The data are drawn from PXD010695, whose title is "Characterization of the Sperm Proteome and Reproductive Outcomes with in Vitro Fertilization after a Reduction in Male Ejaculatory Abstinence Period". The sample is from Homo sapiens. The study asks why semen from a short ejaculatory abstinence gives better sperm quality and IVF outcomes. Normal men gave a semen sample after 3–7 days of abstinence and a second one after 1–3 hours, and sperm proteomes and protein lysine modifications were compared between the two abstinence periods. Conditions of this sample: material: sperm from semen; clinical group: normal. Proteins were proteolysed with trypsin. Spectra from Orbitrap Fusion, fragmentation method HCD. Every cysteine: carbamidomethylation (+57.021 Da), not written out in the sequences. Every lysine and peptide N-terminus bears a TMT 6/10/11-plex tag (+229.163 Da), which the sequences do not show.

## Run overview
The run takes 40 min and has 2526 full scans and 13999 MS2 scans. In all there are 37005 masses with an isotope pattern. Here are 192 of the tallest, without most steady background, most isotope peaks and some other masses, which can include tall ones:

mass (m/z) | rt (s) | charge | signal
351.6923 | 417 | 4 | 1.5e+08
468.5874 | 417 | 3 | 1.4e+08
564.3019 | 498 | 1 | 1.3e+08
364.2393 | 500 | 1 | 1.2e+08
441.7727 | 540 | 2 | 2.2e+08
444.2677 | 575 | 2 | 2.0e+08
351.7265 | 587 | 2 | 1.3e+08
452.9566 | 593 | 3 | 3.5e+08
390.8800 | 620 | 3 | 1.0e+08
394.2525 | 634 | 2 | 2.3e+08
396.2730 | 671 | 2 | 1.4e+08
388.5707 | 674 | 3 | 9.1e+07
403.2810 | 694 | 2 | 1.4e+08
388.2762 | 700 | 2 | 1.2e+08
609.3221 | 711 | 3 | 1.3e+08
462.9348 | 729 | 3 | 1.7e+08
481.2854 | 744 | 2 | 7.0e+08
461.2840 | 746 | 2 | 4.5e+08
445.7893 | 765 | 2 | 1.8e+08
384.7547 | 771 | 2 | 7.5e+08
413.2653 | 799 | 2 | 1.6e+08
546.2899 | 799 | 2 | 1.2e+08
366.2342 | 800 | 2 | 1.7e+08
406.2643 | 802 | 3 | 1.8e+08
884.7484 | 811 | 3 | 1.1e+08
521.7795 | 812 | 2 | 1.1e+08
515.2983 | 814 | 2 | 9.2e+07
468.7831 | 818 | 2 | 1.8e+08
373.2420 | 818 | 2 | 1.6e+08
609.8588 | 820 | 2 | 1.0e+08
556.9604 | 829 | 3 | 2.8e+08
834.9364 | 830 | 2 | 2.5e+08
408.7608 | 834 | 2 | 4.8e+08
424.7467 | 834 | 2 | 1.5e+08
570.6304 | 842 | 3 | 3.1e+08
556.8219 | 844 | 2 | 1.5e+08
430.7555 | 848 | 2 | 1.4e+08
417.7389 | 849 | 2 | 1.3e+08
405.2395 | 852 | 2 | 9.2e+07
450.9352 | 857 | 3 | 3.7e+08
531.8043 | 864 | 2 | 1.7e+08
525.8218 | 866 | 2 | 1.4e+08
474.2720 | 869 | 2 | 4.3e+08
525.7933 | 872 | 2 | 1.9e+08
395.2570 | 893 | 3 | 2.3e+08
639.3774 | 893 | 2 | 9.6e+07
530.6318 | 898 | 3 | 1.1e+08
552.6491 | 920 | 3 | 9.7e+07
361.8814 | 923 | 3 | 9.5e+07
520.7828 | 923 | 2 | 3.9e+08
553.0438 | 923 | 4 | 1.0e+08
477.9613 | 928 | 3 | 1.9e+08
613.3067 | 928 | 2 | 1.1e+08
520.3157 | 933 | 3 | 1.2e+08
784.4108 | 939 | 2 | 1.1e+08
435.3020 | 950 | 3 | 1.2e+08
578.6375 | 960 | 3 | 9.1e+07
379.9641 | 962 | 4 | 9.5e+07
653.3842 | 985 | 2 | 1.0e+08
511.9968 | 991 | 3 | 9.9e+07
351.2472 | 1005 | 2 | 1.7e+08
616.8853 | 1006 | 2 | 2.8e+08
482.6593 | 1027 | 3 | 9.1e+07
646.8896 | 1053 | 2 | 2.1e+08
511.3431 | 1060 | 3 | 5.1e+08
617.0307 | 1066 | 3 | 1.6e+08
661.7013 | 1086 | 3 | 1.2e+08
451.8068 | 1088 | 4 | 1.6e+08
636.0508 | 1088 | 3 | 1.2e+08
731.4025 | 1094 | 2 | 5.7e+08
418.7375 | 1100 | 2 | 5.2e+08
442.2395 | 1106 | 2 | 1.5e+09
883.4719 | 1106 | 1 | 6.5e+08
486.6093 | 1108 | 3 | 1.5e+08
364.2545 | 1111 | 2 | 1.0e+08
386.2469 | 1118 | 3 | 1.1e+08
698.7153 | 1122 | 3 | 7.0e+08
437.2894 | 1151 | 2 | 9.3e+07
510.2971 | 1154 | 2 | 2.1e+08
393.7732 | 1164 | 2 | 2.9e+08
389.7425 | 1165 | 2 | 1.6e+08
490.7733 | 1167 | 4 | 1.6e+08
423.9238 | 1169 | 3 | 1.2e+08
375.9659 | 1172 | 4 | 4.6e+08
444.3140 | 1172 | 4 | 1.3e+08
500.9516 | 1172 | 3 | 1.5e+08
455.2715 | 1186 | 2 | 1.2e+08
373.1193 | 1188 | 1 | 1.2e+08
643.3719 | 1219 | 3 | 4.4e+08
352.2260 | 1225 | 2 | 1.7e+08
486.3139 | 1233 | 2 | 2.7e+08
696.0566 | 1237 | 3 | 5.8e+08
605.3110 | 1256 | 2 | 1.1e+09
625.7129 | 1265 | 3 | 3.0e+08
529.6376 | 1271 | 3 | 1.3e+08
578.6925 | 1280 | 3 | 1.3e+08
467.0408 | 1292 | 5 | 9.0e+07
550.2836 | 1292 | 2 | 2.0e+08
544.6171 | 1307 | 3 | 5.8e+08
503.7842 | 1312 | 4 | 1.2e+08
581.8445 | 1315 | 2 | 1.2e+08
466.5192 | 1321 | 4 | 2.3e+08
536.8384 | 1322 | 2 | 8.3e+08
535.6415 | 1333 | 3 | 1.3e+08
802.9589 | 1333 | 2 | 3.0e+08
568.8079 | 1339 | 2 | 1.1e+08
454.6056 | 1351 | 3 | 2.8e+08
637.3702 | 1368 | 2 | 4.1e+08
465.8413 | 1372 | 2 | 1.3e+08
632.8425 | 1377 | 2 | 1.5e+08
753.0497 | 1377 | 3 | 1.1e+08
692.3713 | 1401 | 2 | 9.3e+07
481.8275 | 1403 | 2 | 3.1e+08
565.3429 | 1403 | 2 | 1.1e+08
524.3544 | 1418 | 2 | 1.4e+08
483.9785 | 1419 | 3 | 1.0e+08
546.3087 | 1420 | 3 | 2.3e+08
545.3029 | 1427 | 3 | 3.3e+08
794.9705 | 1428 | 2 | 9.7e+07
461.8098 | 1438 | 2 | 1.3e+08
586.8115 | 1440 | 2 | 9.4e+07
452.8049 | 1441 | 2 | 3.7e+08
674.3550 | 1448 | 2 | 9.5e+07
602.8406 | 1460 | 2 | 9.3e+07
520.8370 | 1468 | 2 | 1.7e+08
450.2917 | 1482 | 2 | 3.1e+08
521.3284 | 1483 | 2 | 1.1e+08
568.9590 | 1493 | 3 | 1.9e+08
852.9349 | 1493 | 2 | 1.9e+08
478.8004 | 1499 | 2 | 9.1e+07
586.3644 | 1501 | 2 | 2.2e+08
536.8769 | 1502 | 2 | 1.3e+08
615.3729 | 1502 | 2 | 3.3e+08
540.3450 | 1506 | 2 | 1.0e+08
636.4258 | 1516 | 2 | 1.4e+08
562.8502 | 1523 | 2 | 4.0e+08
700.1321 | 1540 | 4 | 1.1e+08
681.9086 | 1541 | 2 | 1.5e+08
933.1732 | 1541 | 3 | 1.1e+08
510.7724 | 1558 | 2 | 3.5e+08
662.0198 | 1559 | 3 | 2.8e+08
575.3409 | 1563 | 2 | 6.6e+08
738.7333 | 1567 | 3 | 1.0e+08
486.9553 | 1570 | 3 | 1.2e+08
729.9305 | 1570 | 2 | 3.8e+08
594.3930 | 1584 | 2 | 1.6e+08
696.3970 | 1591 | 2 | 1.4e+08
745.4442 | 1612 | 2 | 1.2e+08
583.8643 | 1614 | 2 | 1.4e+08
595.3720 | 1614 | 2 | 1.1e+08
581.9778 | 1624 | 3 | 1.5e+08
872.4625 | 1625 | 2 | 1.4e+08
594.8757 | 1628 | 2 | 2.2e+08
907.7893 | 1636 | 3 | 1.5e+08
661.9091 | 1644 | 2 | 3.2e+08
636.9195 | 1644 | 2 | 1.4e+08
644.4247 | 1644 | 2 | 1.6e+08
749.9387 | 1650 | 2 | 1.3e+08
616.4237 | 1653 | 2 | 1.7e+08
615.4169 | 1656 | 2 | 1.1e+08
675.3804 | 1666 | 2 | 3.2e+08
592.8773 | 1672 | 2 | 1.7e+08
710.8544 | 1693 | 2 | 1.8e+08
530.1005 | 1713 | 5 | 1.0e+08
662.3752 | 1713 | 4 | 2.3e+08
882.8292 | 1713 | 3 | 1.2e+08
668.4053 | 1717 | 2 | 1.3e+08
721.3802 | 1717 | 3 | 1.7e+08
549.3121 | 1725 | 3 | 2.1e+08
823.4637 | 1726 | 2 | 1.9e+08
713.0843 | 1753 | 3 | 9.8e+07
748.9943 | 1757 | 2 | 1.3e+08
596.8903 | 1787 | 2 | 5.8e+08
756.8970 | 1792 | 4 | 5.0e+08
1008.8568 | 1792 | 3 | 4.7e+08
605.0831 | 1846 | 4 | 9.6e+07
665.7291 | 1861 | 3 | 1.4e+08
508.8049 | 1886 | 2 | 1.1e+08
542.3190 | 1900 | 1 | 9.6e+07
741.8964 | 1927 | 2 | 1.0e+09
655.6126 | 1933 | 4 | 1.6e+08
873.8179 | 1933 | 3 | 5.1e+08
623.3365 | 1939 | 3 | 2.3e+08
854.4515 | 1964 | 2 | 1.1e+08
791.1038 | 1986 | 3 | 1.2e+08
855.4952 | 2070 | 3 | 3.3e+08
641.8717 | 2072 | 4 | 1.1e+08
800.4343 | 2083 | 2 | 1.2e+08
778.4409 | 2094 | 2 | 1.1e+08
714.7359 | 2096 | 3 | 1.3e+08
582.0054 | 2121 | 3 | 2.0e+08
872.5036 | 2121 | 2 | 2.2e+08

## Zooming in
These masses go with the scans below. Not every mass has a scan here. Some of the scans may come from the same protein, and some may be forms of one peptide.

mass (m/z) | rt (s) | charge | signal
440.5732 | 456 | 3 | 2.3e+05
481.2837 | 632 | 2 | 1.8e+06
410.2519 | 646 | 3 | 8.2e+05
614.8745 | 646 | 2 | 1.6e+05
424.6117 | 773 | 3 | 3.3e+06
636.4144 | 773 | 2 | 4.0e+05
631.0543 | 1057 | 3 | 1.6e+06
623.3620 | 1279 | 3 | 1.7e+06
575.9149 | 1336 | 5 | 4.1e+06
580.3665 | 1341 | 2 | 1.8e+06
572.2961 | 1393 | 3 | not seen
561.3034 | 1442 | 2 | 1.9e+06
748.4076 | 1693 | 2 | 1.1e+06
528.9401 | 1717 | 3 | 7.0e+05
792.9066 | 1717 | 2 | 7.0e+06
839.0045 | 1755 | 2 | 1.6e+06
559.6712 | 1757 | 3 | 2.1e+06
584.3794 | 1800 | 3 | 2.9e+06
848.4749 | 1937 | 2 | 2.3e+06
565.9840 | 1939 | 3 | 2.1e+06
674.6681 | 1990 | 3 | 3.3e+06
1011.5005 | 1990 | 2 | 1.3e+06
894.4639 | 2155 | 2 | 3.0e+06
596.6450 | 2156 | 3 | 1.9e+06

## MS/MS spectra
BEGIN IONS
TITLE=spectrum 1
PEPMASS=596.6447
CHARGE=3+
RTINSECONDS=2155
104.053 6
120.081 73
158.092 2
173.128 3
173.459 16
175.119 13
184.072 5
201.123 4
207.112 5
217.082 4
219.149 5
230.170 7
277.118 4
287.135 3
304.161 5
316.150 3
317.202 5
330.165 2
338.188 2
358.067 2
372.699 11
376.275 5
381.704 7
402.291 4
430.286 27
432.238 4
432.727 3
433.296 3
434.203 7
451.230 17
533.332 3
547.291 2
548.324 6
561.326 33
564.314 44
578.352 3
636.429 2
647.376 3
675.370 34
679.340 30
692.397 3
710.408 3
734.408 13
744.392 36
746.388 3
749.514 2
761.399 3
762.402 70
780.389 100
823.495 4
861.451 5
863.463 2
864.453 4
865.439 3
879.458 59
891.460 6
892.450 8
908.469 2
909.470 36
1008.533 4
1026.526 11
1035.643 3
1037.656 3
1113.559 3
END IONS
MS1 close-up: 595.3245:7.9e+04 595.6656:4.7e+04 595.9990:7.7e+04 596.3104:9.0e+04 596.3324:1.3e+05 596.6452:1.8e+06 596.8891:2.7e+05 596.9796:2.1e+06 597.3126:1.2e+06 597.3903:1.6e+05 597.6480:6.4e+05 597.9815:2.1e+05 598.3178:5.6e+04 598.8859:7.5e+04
Best hit: SIMNSFVTDIFER (99%)
Source protein: Histone H2B type 1-A (H2BC1, Q96A08)
Ion assignments: 104.053 = immonium M | 120.081 = immonium F | 158.092 = y1-NH3 | 173.128 = internal-VT-CO | 175.119 = y1 | 201.123 = internal-VT | 217.082 = internal-TD | 230.170 = cleaved tag | 277.118 = internal-FE | 287.135 = y2-NH3 | 304.161 = y2 | 316.150 = internal-VTD | 317.202 = b1 | 330.165 = internal-TDI | 402.291 = a2 | 430.286 = b2 | 434.203 = y3-NH3 | 451.230 = y3 | 533.332 = a3 | 547.291 = y4-NH3 | 561.326 = b3 | 564.314 = y4 | 647.376 = a4 | 675.370 = b4 | 679.340 = y5 | 734.408 = a5 | 744.392 = b5-H2O | 762.402 = b5 | 780.389 = y6 | 861.451 = y7-H2O | 879.458 = y7 | 891.460 = b6-H2O | 892.450 = b6-NH3 | 909.470 = b6 | 1008.533 = b7 | 1026.526 = y8 | 1113.559 = y9

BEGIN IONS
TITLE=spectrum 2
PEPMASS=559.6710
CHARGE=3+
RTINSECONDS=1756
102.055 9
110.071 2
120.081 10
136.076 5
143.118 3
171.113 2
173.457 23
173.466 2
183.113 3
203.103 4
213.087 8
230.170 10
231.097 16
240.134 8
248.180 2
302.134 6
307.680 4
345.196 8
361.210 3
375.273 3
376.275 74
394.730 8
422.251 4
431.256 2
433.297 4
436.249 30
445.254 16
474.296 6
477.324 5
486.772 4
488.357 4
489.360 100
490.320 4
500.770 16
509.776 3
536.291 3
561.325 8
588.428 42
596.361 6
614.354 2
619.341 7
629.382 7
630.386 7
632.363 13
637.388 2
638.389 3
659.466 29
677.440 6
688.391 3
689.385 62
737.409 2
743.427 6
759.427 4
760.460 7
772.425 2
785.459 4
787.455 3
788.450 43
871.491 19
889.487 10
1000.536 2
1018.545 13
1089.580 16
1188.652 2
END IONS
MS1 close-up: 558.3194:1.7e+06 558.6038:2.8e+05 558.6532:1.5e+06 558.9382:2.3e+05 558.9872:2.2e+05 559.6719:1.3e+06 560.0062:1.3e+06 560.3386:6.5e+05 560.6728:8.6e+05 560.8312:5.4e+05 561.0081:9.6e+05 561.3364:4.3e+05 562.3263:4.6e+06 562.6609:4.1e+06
Best hit: MLSAGVTEAVLK (99%)
Source protein: Rap1 GTPase-GDP dissociation stimulator 1 (RAP1GDS1, P52306)
Ion assignments: 102.055 = immonium E | 143.118 = internal-AV-CO | 171.113 = internal-AV | 203.103 = internal-TE-CO | 213.087 = internal-TE-H2O | 230.170 = cleaved tag | 231.097 = internal-TE | 302.134 = internal-TEA | 361.210 = b1 | 376.275 = y1 | 474.296 = b2 | 489.360 = y2 | 561.325 = b3 | 588.428 = y3 | 614.354 = b4-H2O | 632.363 = b4 | 659.466 = y4 | 689.385 = b5 | 760.460 = a6 | 788.450 = b6 | 871.491 = b7-H2O | 1000.536 = b8-H2O | 1018.545 = b8 | 1089.580 = b9 | 1188.652 = b10

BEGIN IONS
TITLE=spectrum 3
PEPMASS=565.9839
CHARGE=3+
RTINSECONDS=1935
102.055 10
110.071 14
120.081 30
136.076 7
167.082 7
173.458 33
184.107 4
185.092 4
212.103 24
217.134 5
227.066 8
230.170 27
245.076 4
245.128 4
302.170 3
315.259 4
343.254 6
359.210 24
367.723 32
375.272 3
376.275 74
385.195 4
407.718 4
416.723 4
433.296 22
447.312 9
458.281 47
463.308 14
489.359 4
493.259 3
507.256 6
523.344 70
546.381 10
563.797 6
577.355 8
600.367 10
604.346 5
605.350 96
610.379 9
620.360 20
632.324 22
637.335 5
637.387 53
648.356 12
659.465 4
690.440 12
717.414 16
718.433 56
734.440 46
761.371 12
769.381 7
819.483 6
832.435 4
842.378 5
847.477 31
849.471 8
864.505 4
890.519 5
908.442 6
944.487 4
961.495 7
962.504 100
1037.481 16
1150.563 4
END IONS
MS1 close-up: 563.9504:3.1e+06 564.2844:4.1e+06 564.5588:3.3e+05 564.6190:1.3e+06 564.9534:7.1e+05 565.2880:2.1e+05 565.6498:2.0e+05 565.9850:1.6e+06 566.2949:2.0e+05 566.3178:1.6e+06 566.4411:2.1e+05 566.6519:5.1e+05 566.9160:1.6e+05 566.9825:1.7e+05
Best hit: LDFIEDPNFK (99%)
Source protein: Voltage-dependent calcium channel subunit alpha-2/delta-2 (CACNA2D2, Q9NY47)
Ion assignments: 102.055 = immonium E | 120.081 = immonium F | 184.107 = internal-PN-CO | 212.103 = internal-PN | 227.066 = internal-ED-H2O | 230.170 = cleaved tag | 245.076 = internal-ED | 315.259 = a1 | 343.254 = b1 | 359.210 = y4-NH3++ | 367.723 = y4++ | 376.275 = y1 | 416.723 = y5-NH3++ | 458.281 = b2 | 523.344 = y2 | 577.355 = a3 | 605.350 = b3 | 620.360 = y3-NH3 | 637.387 = y3 | 690.440 = a4 | 717.414 = y4-NH3 | 718.433 = b4 | 734.440 = y4 | 819.483 = a5 | 832.435 = y5-NH3 | 847.477 = b5 | 849.471 = y5 | 944.487 = b6-H2O | 962.504 = b6

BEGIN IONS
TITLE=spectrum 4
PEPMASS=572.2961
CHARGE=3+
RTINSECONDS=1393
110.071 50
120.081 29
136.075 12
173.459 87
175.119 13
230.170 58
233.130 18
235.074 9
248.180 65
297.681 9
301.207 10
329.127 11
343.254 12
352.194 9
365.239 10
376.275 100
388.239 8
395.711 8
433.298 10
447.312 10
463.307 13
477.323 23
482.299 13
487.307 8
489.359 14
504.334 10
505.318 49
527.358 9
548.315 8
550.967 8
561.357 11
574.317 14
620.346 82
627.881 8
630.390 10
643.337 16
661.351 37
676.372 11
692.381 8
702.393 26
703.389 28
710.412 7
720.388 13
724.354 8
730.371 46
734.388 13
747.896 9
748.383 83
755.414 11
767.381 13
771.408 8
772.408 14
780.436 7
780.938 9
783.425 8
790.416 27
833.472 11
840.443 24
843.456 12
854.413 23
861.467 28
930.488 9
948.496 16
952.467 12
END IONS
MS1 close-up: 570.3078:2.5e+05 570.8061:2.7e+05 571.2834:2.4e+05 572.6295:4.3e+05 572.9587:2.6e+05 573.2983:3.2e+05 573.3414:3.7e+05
Best hit: ASWSSLSM(ox)DEK (99%)
Source protein: Cytochrome c oxidase subunit 4 isoform 1, mitochondrial (COX4I1, P13073)
Ion assignments: 230.170 = cleaved tag | 235.074 = internal-SM(ox) | 301.207 = b1 | 376.275 = y1 | 388.239 = b2 | 487.307 = y2-H2O | 505.318 = y2 | 574.317 = b3 | 620.346 = y3 | 643.337 = b4-H2O | 661.351 = b4 | 720.388 = a5 | 730.371 = b5-H2O | 748.383 = b5 | 767.381 = y4 | 790.416 = y5-CH4SO | 833.472 = a6 | 843.456 = b6-H2O | 854.413 = y5 | 861.467 = b6 | 930.488 = b7-H2O | 948.496 = b7

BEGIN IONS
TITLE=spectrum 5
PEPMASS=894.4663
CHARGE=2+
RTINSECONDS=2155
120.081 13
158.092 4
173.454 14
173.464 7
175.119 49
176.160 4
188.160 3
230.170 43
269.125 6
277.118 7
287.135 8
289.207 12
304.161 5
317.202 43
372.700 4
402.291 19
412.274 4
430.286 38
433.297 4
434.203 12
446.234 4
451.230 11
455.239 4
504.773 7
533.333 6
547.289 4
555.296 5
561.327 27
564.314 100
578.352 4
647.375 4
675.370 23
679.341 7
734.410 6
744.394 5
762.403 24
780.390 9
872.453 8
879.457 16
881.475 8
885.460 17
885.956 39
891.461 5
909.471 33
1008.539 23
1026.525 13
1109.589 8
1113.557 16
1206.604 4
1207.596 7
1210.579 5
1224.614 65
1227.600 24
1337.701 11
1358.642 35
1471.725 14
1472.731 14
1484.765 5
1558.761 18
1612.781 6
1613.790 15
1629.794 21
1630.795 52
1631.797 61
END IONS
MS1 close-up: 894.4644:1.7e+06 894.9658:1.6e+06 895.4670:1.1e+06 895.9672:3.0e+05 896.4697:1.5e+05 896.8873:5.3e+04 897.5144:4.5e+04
The same neutral mass as scan 1, in a different charge state and at about the same time. Recurring here: scan 1's y2, y3, y4, y5, y6, y7, y8 and y9.
Best hit: SIMNSFVTDIFER (99%)
Source protein: Histone H2B type 1-A (H2BC1, Q96A08)
Ion assignments: 120.081 = immonium F | 158.092 = y1-NH3 | 175.119 = y1 | 230.170 = cleaved tag | 277.118 = internal-FE | 287.135 = y2-NH3 | 289.207 = a1 | 304.161 = y2 | 317.202 = b1 | 402.291 = a2 | 412.274 = b2-H2O | 430.286 = b2 | 434.203 = y3-NH3 | 451.230 = y3 | 533.333 = a3 | 547.289 = y4-NH3 | 561.327 = b3 | 564.314 = y4 | 647.375 = a4 | 675.370 = b4 | 679.341 = y5 | 734.410 = a5 | 744.394 = b5-H2O | 762.403 = b5 | 780.390 = y6 | 879.457 = y7 | 881.475 = a6 | 885.460 = prec-H2O++ | 885.956 = prec-NH3++ | 891.461 = b6-H2O | 909.471 = b6 | 1008.539 = b7 | 1026.525 = y8 | 1109.589 = b8 | 1113.557 = y9 | 1206.604 = b9-H2O | 1207.596 = b9-NH3 | 1210.579 = y10-NH3 | 1224.614 = b9 | 1227.600 = y10 | 1337.701 = b10 | 1358.642 = y11 | 1471.725 = y12 | 1472.731 = y12 isotope | 1484.765 = b11

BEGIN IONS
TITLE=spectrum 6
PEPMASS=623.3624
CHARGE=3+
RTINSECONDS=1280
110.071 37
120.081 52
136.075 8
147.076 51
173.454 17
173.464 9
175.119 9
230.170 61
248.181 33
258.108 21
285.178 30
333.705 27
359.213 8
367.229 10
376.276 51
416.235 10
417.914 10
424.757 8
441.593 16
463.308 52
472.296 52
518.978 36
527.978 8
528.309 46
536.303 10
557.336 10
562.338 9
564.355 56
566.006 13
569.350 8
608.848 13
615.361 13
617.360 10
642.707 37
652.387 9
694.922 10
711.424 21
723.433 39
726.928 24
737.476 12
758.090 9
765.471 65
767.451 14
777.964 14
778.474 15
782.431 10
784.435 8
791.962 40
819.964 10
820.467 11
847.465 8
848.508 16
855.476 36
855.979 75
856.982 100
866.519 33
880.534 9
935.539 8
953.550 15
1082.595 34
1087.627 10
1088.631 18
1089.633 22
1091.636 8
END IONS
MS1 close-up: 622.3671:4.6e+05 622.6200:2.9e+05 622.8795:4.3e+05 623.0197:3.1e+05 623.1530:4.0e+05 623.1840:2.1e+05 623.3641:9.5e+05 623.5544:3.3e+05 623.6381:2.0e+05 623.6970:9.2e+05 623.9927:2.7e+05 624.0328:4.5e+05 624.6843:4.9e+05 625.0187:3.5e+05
Best hit: no peptide assigned

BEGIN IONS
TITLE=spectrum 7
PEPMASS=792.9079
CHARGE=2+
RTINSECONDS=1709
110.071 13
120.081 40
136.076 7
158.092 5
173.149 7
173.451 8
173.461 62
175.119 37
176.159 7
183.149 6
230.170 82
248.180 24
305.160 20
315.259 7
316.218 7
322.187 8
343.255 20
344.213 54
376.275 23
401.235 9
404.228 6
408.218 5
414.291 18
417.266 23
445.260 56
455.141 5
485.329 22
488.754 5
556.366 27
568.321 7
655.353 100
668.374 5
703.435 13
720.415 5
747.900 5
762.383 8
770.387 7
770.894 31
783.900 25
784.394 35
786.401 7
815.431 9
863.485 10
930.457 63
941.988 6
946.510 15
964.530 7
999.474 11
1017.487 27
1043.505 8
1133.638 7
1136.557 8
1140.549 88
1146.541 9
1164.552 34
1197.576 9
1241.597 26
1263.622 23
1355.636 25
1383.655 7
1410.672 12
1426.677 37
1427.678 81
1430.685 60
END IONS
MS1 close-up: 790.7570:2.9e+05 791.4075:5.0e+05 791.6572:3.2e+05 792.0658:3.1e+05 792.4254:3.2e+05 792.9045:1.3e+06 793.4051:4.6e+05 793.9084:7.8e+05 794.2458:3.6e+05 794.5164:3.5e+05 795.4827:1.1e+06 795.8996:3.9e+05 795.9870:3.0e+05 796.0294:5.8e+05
Best hit: NTPLCDSFVFR (99%)
Source protein: Fatty acid CoA ligase Acsl3 (ACSL3, O95573)
Ion assignments: 120.081 = immonium F | 158.092 = y1-NH3 | 175.119 = y1 | 230.170 = cleaved tag | 305.160 = y2-NH3 | 316.218 = a1 | 322.187 = y2 | 344.213 = b1 | 404.228 = y3-NH3 | 417.266 = a2 | 445.260 = b2 | 568.321 = y4 | 655.353 = y5 | 770.387 = y6 | 783.900 = prec-H2O++ | 784.394 = prec-NH3++ | 815.431 = b5 | 930.457 = b6 | 999.474 = b7-H2O | 1017.487 = b7 | 1043.505 = y8 | 1136.557 = a8 | 1140.549 = y9 | 1146.541 = b8-H2O | 1164.552 = b8 | 1241.597 = y10 | 1263.622 = b9

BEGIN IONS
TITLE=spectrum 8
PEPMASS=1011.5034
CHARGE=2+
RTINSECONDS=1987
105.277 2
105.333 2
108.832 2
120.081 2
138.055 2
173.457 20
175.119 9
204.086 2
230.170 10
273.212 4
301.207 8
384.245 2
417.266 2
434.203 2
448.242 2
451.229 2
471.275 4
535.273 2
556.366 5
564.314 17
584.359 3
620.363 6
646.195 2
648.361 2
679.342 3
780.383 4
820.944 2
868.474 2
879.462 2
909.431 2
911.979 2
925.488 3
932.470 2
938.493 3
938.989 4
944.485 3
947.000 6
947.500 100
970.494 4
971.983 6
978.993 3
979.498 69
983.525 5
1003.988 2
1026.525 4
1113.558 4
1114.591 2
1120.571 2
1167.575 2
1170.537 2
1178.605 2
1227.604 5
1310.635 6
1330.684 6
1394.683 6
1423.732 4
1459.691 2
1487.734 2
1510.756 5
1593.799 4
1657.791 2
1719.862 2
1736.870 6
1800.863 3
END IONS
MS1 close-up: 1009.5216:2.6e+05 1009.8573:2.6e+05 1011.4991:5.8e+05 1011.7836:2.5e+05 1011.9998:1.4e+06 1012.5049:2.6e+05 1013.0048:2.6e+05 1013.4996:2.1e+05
Relative to scan 5, the neutral mass is about 234.07 Da heavier. Shared peaks include that scan's y3, y4, y5, y6, y7, y8, y9 and y10. Moved by the same mass: that scan's b4 to 909.431 (b6 here).
Best hit: AM(ox)SIM(ox)NSFVTDIFER (90%)
Source protein: Histone H2B type 1-A (H2BC1, Q96A08)
Ion assignments: 120.081 = immonium F | 175.119 = y1 | 230.170 = cleaved tag | 273.212 = a1 | 301.207 = b1 | 384.245 = b2-CH4SO | 434.203 = y3-NH3 | 448.242 = b2 | 451.229 = y3 | 471.275 = b3-CH4SO | 535.273 = b3 | 564.314 = y4 | 584.359 = b4-CH4SO | 620.363 = a4 | 648.361 = b4 | 679.342 = y5 | 780.383 = y6 | 879.462 = y7 | 909.431 = b6 | 932.470 = b7-CH4SO | 979.498 = prec-CH4SO++ | 1026.525 = y8 | 1113.558 = y9 | 1178.605 = b9-CH4SO | 1227.604 = y10 | 1310.635 = y11-CH4SO | 1394.683 = b11-CH4SO | 1487.734 = y12 | 1510.756 = y13-CH4SO | 1657.791 = y14-CH4SO

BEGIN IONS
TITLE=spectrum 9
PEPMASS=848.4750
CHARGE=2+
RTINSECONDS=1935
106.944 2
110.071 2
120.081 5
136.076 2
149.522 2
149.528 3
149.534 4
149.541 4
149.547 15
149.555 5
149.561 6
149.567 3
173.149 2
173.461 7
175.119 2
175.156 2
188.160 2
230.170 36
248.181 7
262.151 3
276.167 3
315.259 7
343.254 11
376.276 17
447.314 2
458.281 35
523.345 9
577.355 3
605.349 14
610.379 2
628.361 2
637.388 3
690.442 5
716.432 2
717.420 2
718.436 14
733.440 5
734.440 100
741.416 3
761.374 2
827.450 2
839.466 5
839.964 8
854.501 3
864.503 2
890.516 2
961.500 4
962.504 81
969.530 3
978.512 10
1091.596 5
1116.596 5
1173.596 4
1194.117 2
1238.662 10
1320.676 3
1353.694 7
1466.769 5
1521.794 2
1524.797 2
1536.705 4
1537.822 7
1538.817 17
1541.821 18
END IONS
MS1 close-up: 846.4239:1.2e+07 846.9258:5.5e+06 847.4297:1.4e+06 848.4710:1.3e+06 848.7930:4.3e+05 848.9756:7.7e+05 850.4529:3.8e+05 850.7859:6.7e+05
The same neutral mass as scan 3, in a different charge state and at about the same time. The peaks in common include that scan's b2, b3, b4, b6, y1, y2, y3 and y4.
Best hit: LDFIEDPNFK (99%)
Source protein: Voltage-dependent calcium channel subunit alpha-2/delta-2 (CACNA2D2, Q9NY47)
Ion assignments: 120.081 = immonium F | 230.170 = cleaved tag | 315.259 = a1 | 343.254 = b1 | 376.276 = y1 | 458.281 = b2 | 523.345 = y2 | 577.355 = a3 | 605.349 = b3 | 637.388 = y3 | 690.442 = a4 | 716.432 = y4-H2O | 717.420 = y4-NH3 | 718.436 = b4 | 734.440 = y4 | 839.466 = prec-H2O++ | 839.964 = prec-NH3++ | 962.504 = b6 | 978.512 = y6 | 1091.596 = y7 | 1173.596 = b8 | 1238.662 = y8 | 1320.676 = b9 | 1353.694 = y9

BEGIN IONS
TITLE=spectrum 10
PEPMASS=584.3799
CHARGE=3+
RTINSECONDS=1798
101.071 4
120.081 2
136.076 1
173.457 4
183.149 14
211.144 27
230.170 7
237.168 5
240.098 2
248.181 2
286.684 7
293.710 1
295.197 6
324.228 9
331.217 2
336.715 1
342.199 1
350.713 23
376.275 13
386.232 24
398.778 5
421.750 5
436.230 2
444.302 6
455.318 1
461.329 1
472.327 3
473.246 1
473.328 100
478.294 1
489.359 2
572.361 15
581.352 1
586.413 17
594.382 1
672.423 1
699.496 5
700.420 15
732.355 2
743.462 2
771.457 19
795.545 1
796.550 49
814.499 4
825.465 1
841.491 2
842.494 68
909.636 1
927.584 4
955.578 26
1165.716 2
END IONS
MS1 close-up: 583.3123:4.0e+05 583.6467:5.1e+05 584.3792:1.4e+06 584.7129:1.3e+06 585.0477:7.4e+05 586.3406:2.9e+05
Best hit: TLQQAAIPLLPK (99%)
Source protein: Neurotrypsin (PRSS12, P56730)
Ion assignments: 101.071 = immonium Q | 183.149 = internal-IP-CO | 211.144 = internal-IP | 230.170 = cleaved tag | 237.168 = y2++ | 293.710 = y3++ | 324.228 = internal-IPL | 331.217 = b1 | 376.275 = y1 | 398.778 = y5++ | 444.302 = b2 | 455.318 = y6++ | 473.328 = y2 | 572.361 = b3 | 586.413 = y3 | 672.423 = a4 | 699.496 = y4 | 700.420 = b4 | 743.462 = a5 | 771.457 = b5 | 796.550 = y5 | 814.499 = a6 | 825.465 = b6-NH3 | 842.494 = b6 | 909.636 = y6 | 927.584 = a7 | 955.578 = b7 | 1165.716 = b9

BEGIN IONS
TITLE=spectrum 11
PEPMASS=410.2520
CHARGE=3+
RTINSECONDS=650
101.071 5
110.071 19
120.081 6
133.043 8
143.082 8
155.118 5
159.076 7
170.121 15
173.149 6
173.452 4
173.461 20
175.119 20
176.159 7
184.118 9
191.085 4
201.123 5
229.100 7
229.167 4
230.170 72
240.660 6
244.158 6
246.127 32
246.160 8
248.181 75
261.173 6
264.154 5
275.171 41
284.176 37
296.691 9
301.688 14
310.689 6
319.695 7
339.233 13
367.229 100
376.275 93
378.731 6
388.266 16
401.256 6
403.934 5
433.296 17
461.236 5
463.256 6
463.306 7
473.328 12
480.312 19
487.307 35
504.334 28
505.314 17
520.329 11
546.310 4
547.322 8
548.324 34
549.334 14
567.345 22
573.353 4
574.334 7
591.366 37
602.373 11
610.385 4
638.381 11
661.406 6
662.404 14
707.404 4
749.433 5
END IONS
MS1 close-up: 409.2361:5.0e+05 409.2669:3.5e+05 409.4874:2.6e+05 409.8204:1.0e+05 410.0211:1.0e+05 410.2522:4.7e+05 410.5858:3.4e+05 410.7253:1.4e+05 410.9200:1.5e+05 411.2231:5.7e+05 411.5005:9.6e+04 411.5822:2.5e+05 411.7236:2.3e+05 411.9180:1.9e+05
Best hit: HLSASQK (99%)
Source protein: Cytochrome c oxidase subunit 4 isoform 1, mitochondrial (COX4I1, P13073)
Ion assignments: 101.071 = immonium Q | 110.071 = immonium H | 159.076 = internal-SA | 184.118 = b1++ | 201.123 = internal-LS | 230.170 = cleaved tag | 240.660 = b2++ | 244.158 = y2-NH3++ | 275.171 = b3-H2O++ | 284.176 = b3++ | 310.689 = b4-H2O++ | 319.695 = b4++ | 339.233 = a1 | 367.229 = b1 | 376.275 = y1 | 480.312 = b2 | 487.307 = y2-NH3 | 504.334 = y2 | 549.334 = b3-H2O | 567.345 = b3 | 573.353 = y3-H2O | 574.334 = y3-NH3 | 591.366 = y3 | 610.385 = a4 | 638.381 = b4 | 662.404 = y4 | 707.404 = b5-H2O | 749.433 = y5

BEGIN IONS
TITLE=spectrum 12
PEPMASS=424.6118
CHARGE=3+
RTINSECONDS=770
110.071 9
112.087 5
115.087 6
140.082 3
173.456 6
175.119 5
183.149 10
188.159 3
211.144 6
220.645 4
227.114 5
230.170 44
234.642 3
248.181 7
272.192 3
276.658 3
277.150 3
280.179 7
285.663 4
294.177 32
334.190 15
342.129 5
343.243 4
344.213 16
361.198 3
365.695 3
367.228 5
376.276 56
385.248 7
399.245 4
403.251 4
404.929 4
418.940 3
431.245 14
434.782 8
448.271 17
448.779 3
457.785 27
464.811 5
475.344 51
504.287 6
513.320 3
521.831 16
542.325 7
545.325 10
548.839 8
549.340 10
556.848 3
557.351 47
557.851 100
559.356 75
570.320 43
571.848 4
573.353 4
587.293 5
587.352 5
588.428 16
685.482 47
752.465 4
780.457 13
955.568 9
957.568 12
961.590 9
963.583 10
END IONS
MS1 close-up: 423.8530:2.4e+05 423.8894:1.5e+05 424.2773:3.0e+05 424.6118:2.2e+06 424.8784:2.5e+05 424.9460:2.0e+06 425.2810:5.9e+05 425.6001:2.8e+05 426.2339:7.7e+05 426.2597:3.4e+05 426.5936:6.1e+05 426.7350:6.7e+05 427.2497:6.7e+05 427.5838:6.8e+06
Best hit: NSRPLVK (99%)
Source protein: Ubiquitin recognition factor in ER-associated degradation protein 1 (UFD1, Q92890)
Ion assignments: 112.087 = immonium R-NH3 | 183.149 = internal-PL-CO | 211.144 = internal-PL | 230.170 = cleaved tag | 285.663 = b3-NH3++ | 294.177 = b3++ | 334.190 = b4-NH3++ | 343.243 = y4++ | 344.213 = b1 | 376.276 = y1 | 399.245 = b5++ | 403.251 = a2 | 418.940 = prec-NH3+++ | 431.245 = b2 | 448.779 = b6++ | 464.811 = y6++ | 475.344 = y2 | 559.356 = a3 | 570.320 = b3-NH3 | 587.352 = b3 | 588.428 = y3 | 685.482 = y4 | 780.457 = b5-NH3

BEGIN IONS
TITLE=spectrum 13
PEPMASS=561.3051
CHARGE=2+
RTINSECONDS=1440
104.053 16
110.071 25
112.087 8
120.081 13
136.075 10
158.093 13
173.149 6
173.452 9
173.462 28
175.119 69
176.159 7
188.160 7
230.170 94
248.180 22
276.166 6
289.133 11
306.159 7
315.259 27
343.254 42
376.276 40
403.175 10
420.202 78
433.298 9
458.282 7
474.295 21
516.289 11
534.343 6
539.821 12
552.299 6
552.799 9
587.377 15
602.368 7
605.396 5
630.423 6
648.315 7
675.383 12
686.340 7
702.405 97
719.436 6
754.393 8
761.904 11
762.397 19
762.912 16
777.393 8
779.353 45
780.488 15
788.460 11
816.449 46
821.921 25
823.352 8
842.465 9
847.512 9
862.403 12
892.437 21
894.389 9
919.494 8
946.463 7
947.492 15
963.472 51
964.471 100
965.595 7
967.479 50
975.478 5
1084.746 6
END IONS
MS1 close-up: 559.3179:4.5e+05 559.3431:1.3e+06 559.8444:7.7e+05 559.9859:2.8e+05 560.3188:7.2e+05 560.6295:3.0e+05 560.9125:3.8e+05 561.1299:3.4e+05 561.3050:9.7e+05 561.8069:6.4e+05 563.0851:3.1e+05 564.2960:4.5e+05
Best hit: IMLDNMR (99%)
Source protein: Secernin-3 (SCRN3, Q0VDG4)
Ion assignments: 104.053 = immonium M | 112.087 = immonium R-NH3 | 158.093 = y1-NH3 | 175.119 = y1 | 230.170 = cleaved tag | 289.133 = y2-NH3 | 306.159 = y2 | 315.259 = a1 | 343.254 = b1 | 403.175 = y3-NH3 | 420.202 = y3 | 474.295 = b2 | 552.299 = prec-H2O++ | 587.377 = b3 | 648.315 = y5 | 702.405 = b4 | 779.353 = y6 | 816.449 = b5 | 919.494 = a6 | 947.492 = b6

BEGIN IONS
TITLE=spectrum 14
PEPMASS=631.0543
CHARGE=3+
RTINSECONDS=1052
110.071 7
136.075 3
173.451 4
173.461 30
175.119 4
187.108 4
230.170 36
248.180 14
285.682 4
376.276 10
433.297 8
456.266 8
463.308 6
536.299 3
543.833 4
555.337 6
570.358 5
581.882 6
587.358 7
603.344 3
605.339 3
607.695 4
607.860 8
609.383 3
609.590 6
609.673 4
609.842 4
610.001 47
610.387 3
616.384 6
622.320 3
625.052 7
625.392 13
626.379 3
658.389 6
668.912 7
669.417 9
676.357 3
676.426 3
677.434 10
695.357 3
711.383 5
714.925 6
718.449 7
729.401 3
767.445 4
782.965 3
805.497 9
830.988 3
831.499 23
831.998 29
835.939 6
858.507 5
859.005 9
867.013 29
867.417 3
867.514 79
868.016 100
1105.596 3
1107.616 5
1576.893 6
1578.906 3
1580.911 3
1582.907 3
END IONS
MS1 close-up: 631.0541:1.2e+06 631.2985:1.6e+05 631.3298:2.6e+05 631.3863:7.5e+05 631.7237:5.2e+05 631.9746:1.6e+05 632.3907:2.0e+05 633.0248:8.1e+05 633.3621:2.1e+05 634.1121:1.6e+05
Best hit: PEVSSKGATISK (99%)
Source protein: Histone H2B type 1-A (H2BC1, Q96A08)
Ion assignments: 230.170 = cleaved tag | 376.276 = y1 | 456.266 = b2 | 463.308 = y2 | 543.833 = b6++ | 555.337 = b3 | 581.882 = y7++ | 607.860 = b8++ | 616.384 = y8-H2O++ | 625.052 = prec-H2O+++ | 625.392 = y8++ | 658.389 = b9++ | 668.912 = y9++ | 669.417 = y9++ isotope | 677.434 = y4 | 711.383 = b5-H2O | 714.925 = b10++ | 718.449 = y10++ | 729.401 = b5 | 782.965 = y11++ | 805.497 = y6

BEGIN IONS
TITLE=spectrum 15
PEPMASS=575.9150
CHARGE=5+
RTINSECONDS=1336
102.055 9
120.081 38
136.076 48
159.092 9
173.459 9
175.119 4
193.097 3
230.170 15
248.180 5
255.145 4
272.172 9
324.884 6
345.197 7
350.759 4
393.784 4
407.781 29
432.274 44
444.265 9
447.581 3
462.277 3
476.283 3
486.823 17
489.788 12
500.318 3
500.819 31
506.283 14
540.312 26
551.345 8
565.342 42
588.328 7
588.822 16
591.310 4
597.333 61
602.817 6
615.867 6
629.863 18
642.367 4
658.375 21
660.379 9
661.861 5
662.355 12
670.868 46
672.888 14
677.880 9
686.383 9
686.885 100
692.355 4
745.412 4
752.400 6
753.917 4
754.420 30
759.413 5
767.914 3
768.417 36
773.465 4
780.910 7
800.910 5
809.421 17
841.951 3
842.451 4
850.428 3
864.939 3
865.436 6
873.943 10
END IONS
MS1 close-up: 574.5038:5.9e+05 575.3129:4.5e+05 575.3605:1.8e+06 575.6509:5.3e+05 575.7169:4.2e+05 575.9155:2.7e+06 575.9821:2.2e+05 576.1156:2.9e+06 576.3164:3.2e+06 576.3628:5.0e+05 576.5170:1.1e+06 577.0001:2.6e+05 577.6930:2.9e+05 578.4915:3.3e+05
Best hit: LKNWEEGGYFNTDKPHPR (99%)
Source protein: Fatty acid CoA ligase Acsl3 (ACSL3, O95573)
Ion assignments: 102.055 = immonium E | 120.081 = immonium F | 136.076 = immonium Y | 159.092 = immonium W | 175.119 = y1 | 230.170 = cleaved tag | 255.145 = y2-NH3 | 272.172 = y2 | 350.759 = b2++ | 407.781 = b3++ | 432.274 = y5++ | 447.581 = y9+++ | 489.788 = y6++ | 500.819 = b4++ | 506.283 = y4 | 540.312 = y7++ | 565.342 = b5++ | 588.328 = y8-H2O++ | 588.822 = y8-NH3++ | 597.333 = y8++ | 629.863 = b6++ | 658.375 = b7++ | 661.861 = y9-H2O++ | 662.355 = y9-NH3++ | 670.868 = y9++ | 677.880 = b8-H2O++ | 686.885 = b8++ | 752.400 = y10++ | 759.413 = b9-H2O++ | 768.417 = b9++ | 780.910 = y11++ | 800.910 = y12-NH3++ | 809.421 = y12++ | 841.951 = b10++ | 842.451 = b10++ isotope | 864.939 = y13-H2O++ | 865.436 = y13-NH3++ | 873.943 = y13++

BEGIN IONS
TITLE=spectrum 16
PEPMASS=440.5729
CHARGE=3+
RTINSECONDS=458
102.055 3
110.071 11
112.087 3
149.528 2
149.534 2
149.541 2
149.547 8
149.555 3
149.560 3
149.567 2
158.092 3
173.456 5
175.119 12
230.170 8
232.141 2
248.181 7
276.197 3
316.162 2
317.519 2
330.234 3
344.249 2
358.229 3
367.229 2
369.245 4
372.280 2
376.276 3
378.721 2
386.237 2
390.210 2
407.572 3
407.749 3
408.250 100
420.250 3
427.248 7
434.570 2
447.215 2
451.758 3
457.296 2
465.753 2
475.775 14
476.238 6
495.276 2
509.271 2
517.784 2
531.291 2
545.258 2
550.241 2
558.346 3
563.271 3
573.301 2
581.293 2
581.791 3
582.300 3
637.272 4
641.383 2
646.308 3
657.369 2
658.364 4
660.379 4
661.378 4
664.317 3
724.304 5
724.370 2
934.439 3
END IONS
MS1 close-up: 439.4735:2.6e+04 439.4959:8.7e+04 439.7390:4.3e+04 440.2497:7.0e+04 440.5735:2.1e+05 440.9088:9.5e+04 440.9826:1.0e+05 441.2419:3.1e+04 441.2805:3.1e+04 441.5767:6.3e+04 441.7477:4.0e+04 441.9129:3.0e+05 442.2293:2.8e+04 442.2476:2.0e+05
Best hit: RPISSCSQR (90%)
Source protein: Keratinocyte proline-rich protein (KPRP, Q5T749) (or a close relative), a common contaminant
Ion assignments: 112.087 = immonium R-NH3 | 158.092 = y1-NH3 | 175.119 = y1 | 230.170 = cleaved tag | 390.210 = y3 | 434.570 = prec-H2O+++ | 465.753 = b6++ | 509.271 = b7++ | 550.241 = y4 | 573.301 = b8++ | 637.272 = y5 | 724.304 = y6 | 934.439 = y8

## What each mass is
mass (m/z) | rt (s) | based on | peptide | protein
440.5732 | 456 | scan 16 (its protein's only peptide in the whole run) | RPISSCSQR | KPRP (or a close relative), a contaminant (rests on one peptide)
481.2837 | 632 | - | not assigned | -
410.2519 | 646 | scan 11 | HLSASQK | COX4I1
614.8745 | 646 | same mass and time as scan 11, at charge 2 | HLSASQK | COX4I1
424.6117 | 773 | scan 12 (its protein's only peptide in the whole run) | NSRPLVK | UFD1 (rests on one peptide)
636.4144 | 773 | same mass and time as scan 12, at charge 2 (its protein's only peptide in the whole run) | NSRPLVK | UFD1 (rests on one peptide)
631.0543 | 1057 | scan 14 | PEVSSKGATISK | H2BC1
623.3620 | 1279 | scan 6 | not assigned | -
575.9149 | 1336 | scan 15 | LKNWEEGGYFNTDKPHPR | ACSL3
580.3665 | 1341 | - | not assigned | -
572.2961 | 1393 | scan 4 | ASWSSLSM(ox)DEK | COX4I1
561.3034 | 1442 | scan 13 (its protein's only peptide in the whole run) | IMLDNMR | SCRN3 (rests on one peptide)
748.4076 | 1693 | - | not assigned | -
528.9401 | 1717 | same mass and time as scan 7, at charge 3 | NTPLCDSFVFR | ACSL3
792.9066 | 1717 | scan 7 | NTPLCDSFVFR | ACSL3
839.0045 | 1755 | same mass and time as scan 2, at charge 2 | MLSAGVTEAVLK | RAP1GDS1
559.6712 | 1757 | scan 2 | MLSAGVTEAVLK | RAP1GDS1
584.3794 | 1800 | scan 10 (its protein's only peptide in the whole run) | TLQQAAIPLLPK | PRSS12 (rests on one peptide)
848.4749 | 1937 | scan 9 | LDFIEDPNFK | CACNA2D2
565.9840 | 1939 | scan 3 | LDFIEDPNFK | CACNA2D2
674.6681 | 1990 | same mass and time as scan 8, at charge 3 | AM(ox)SIM(ox)NSFVTDIFER | H2BC1
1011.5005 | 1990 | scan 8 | AM(ox)SIM(ox)NSFVTDIFER | H2BC1
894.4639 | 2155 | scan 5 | SIMNSFVTDIFER | H2BC1
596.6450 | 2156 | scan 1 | SIMNSFVTDIFER | H2BC1

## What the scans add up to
- Scans 1, 5, 8 and 14: 3 peptides of Histone H2B type 1-A (H2BC1, Q96A08). These scans cover residues 2-13 and 60-74 of its 127 residues.
- Scans 4 and 11: 2 peptides of Cytochrome c oxidase subunit 4 isoform 1, mitochondrial (COX4I1, P13073). These scans cover residues 54-60 and 68-78 of its 169 residues.
- Scans 7 and 15: 2 peptides of Fatty acid CoA ligase Acsl3 (ACSL3, O95573). These scans cover residues 425-435 and 508-525 of its 720 residues.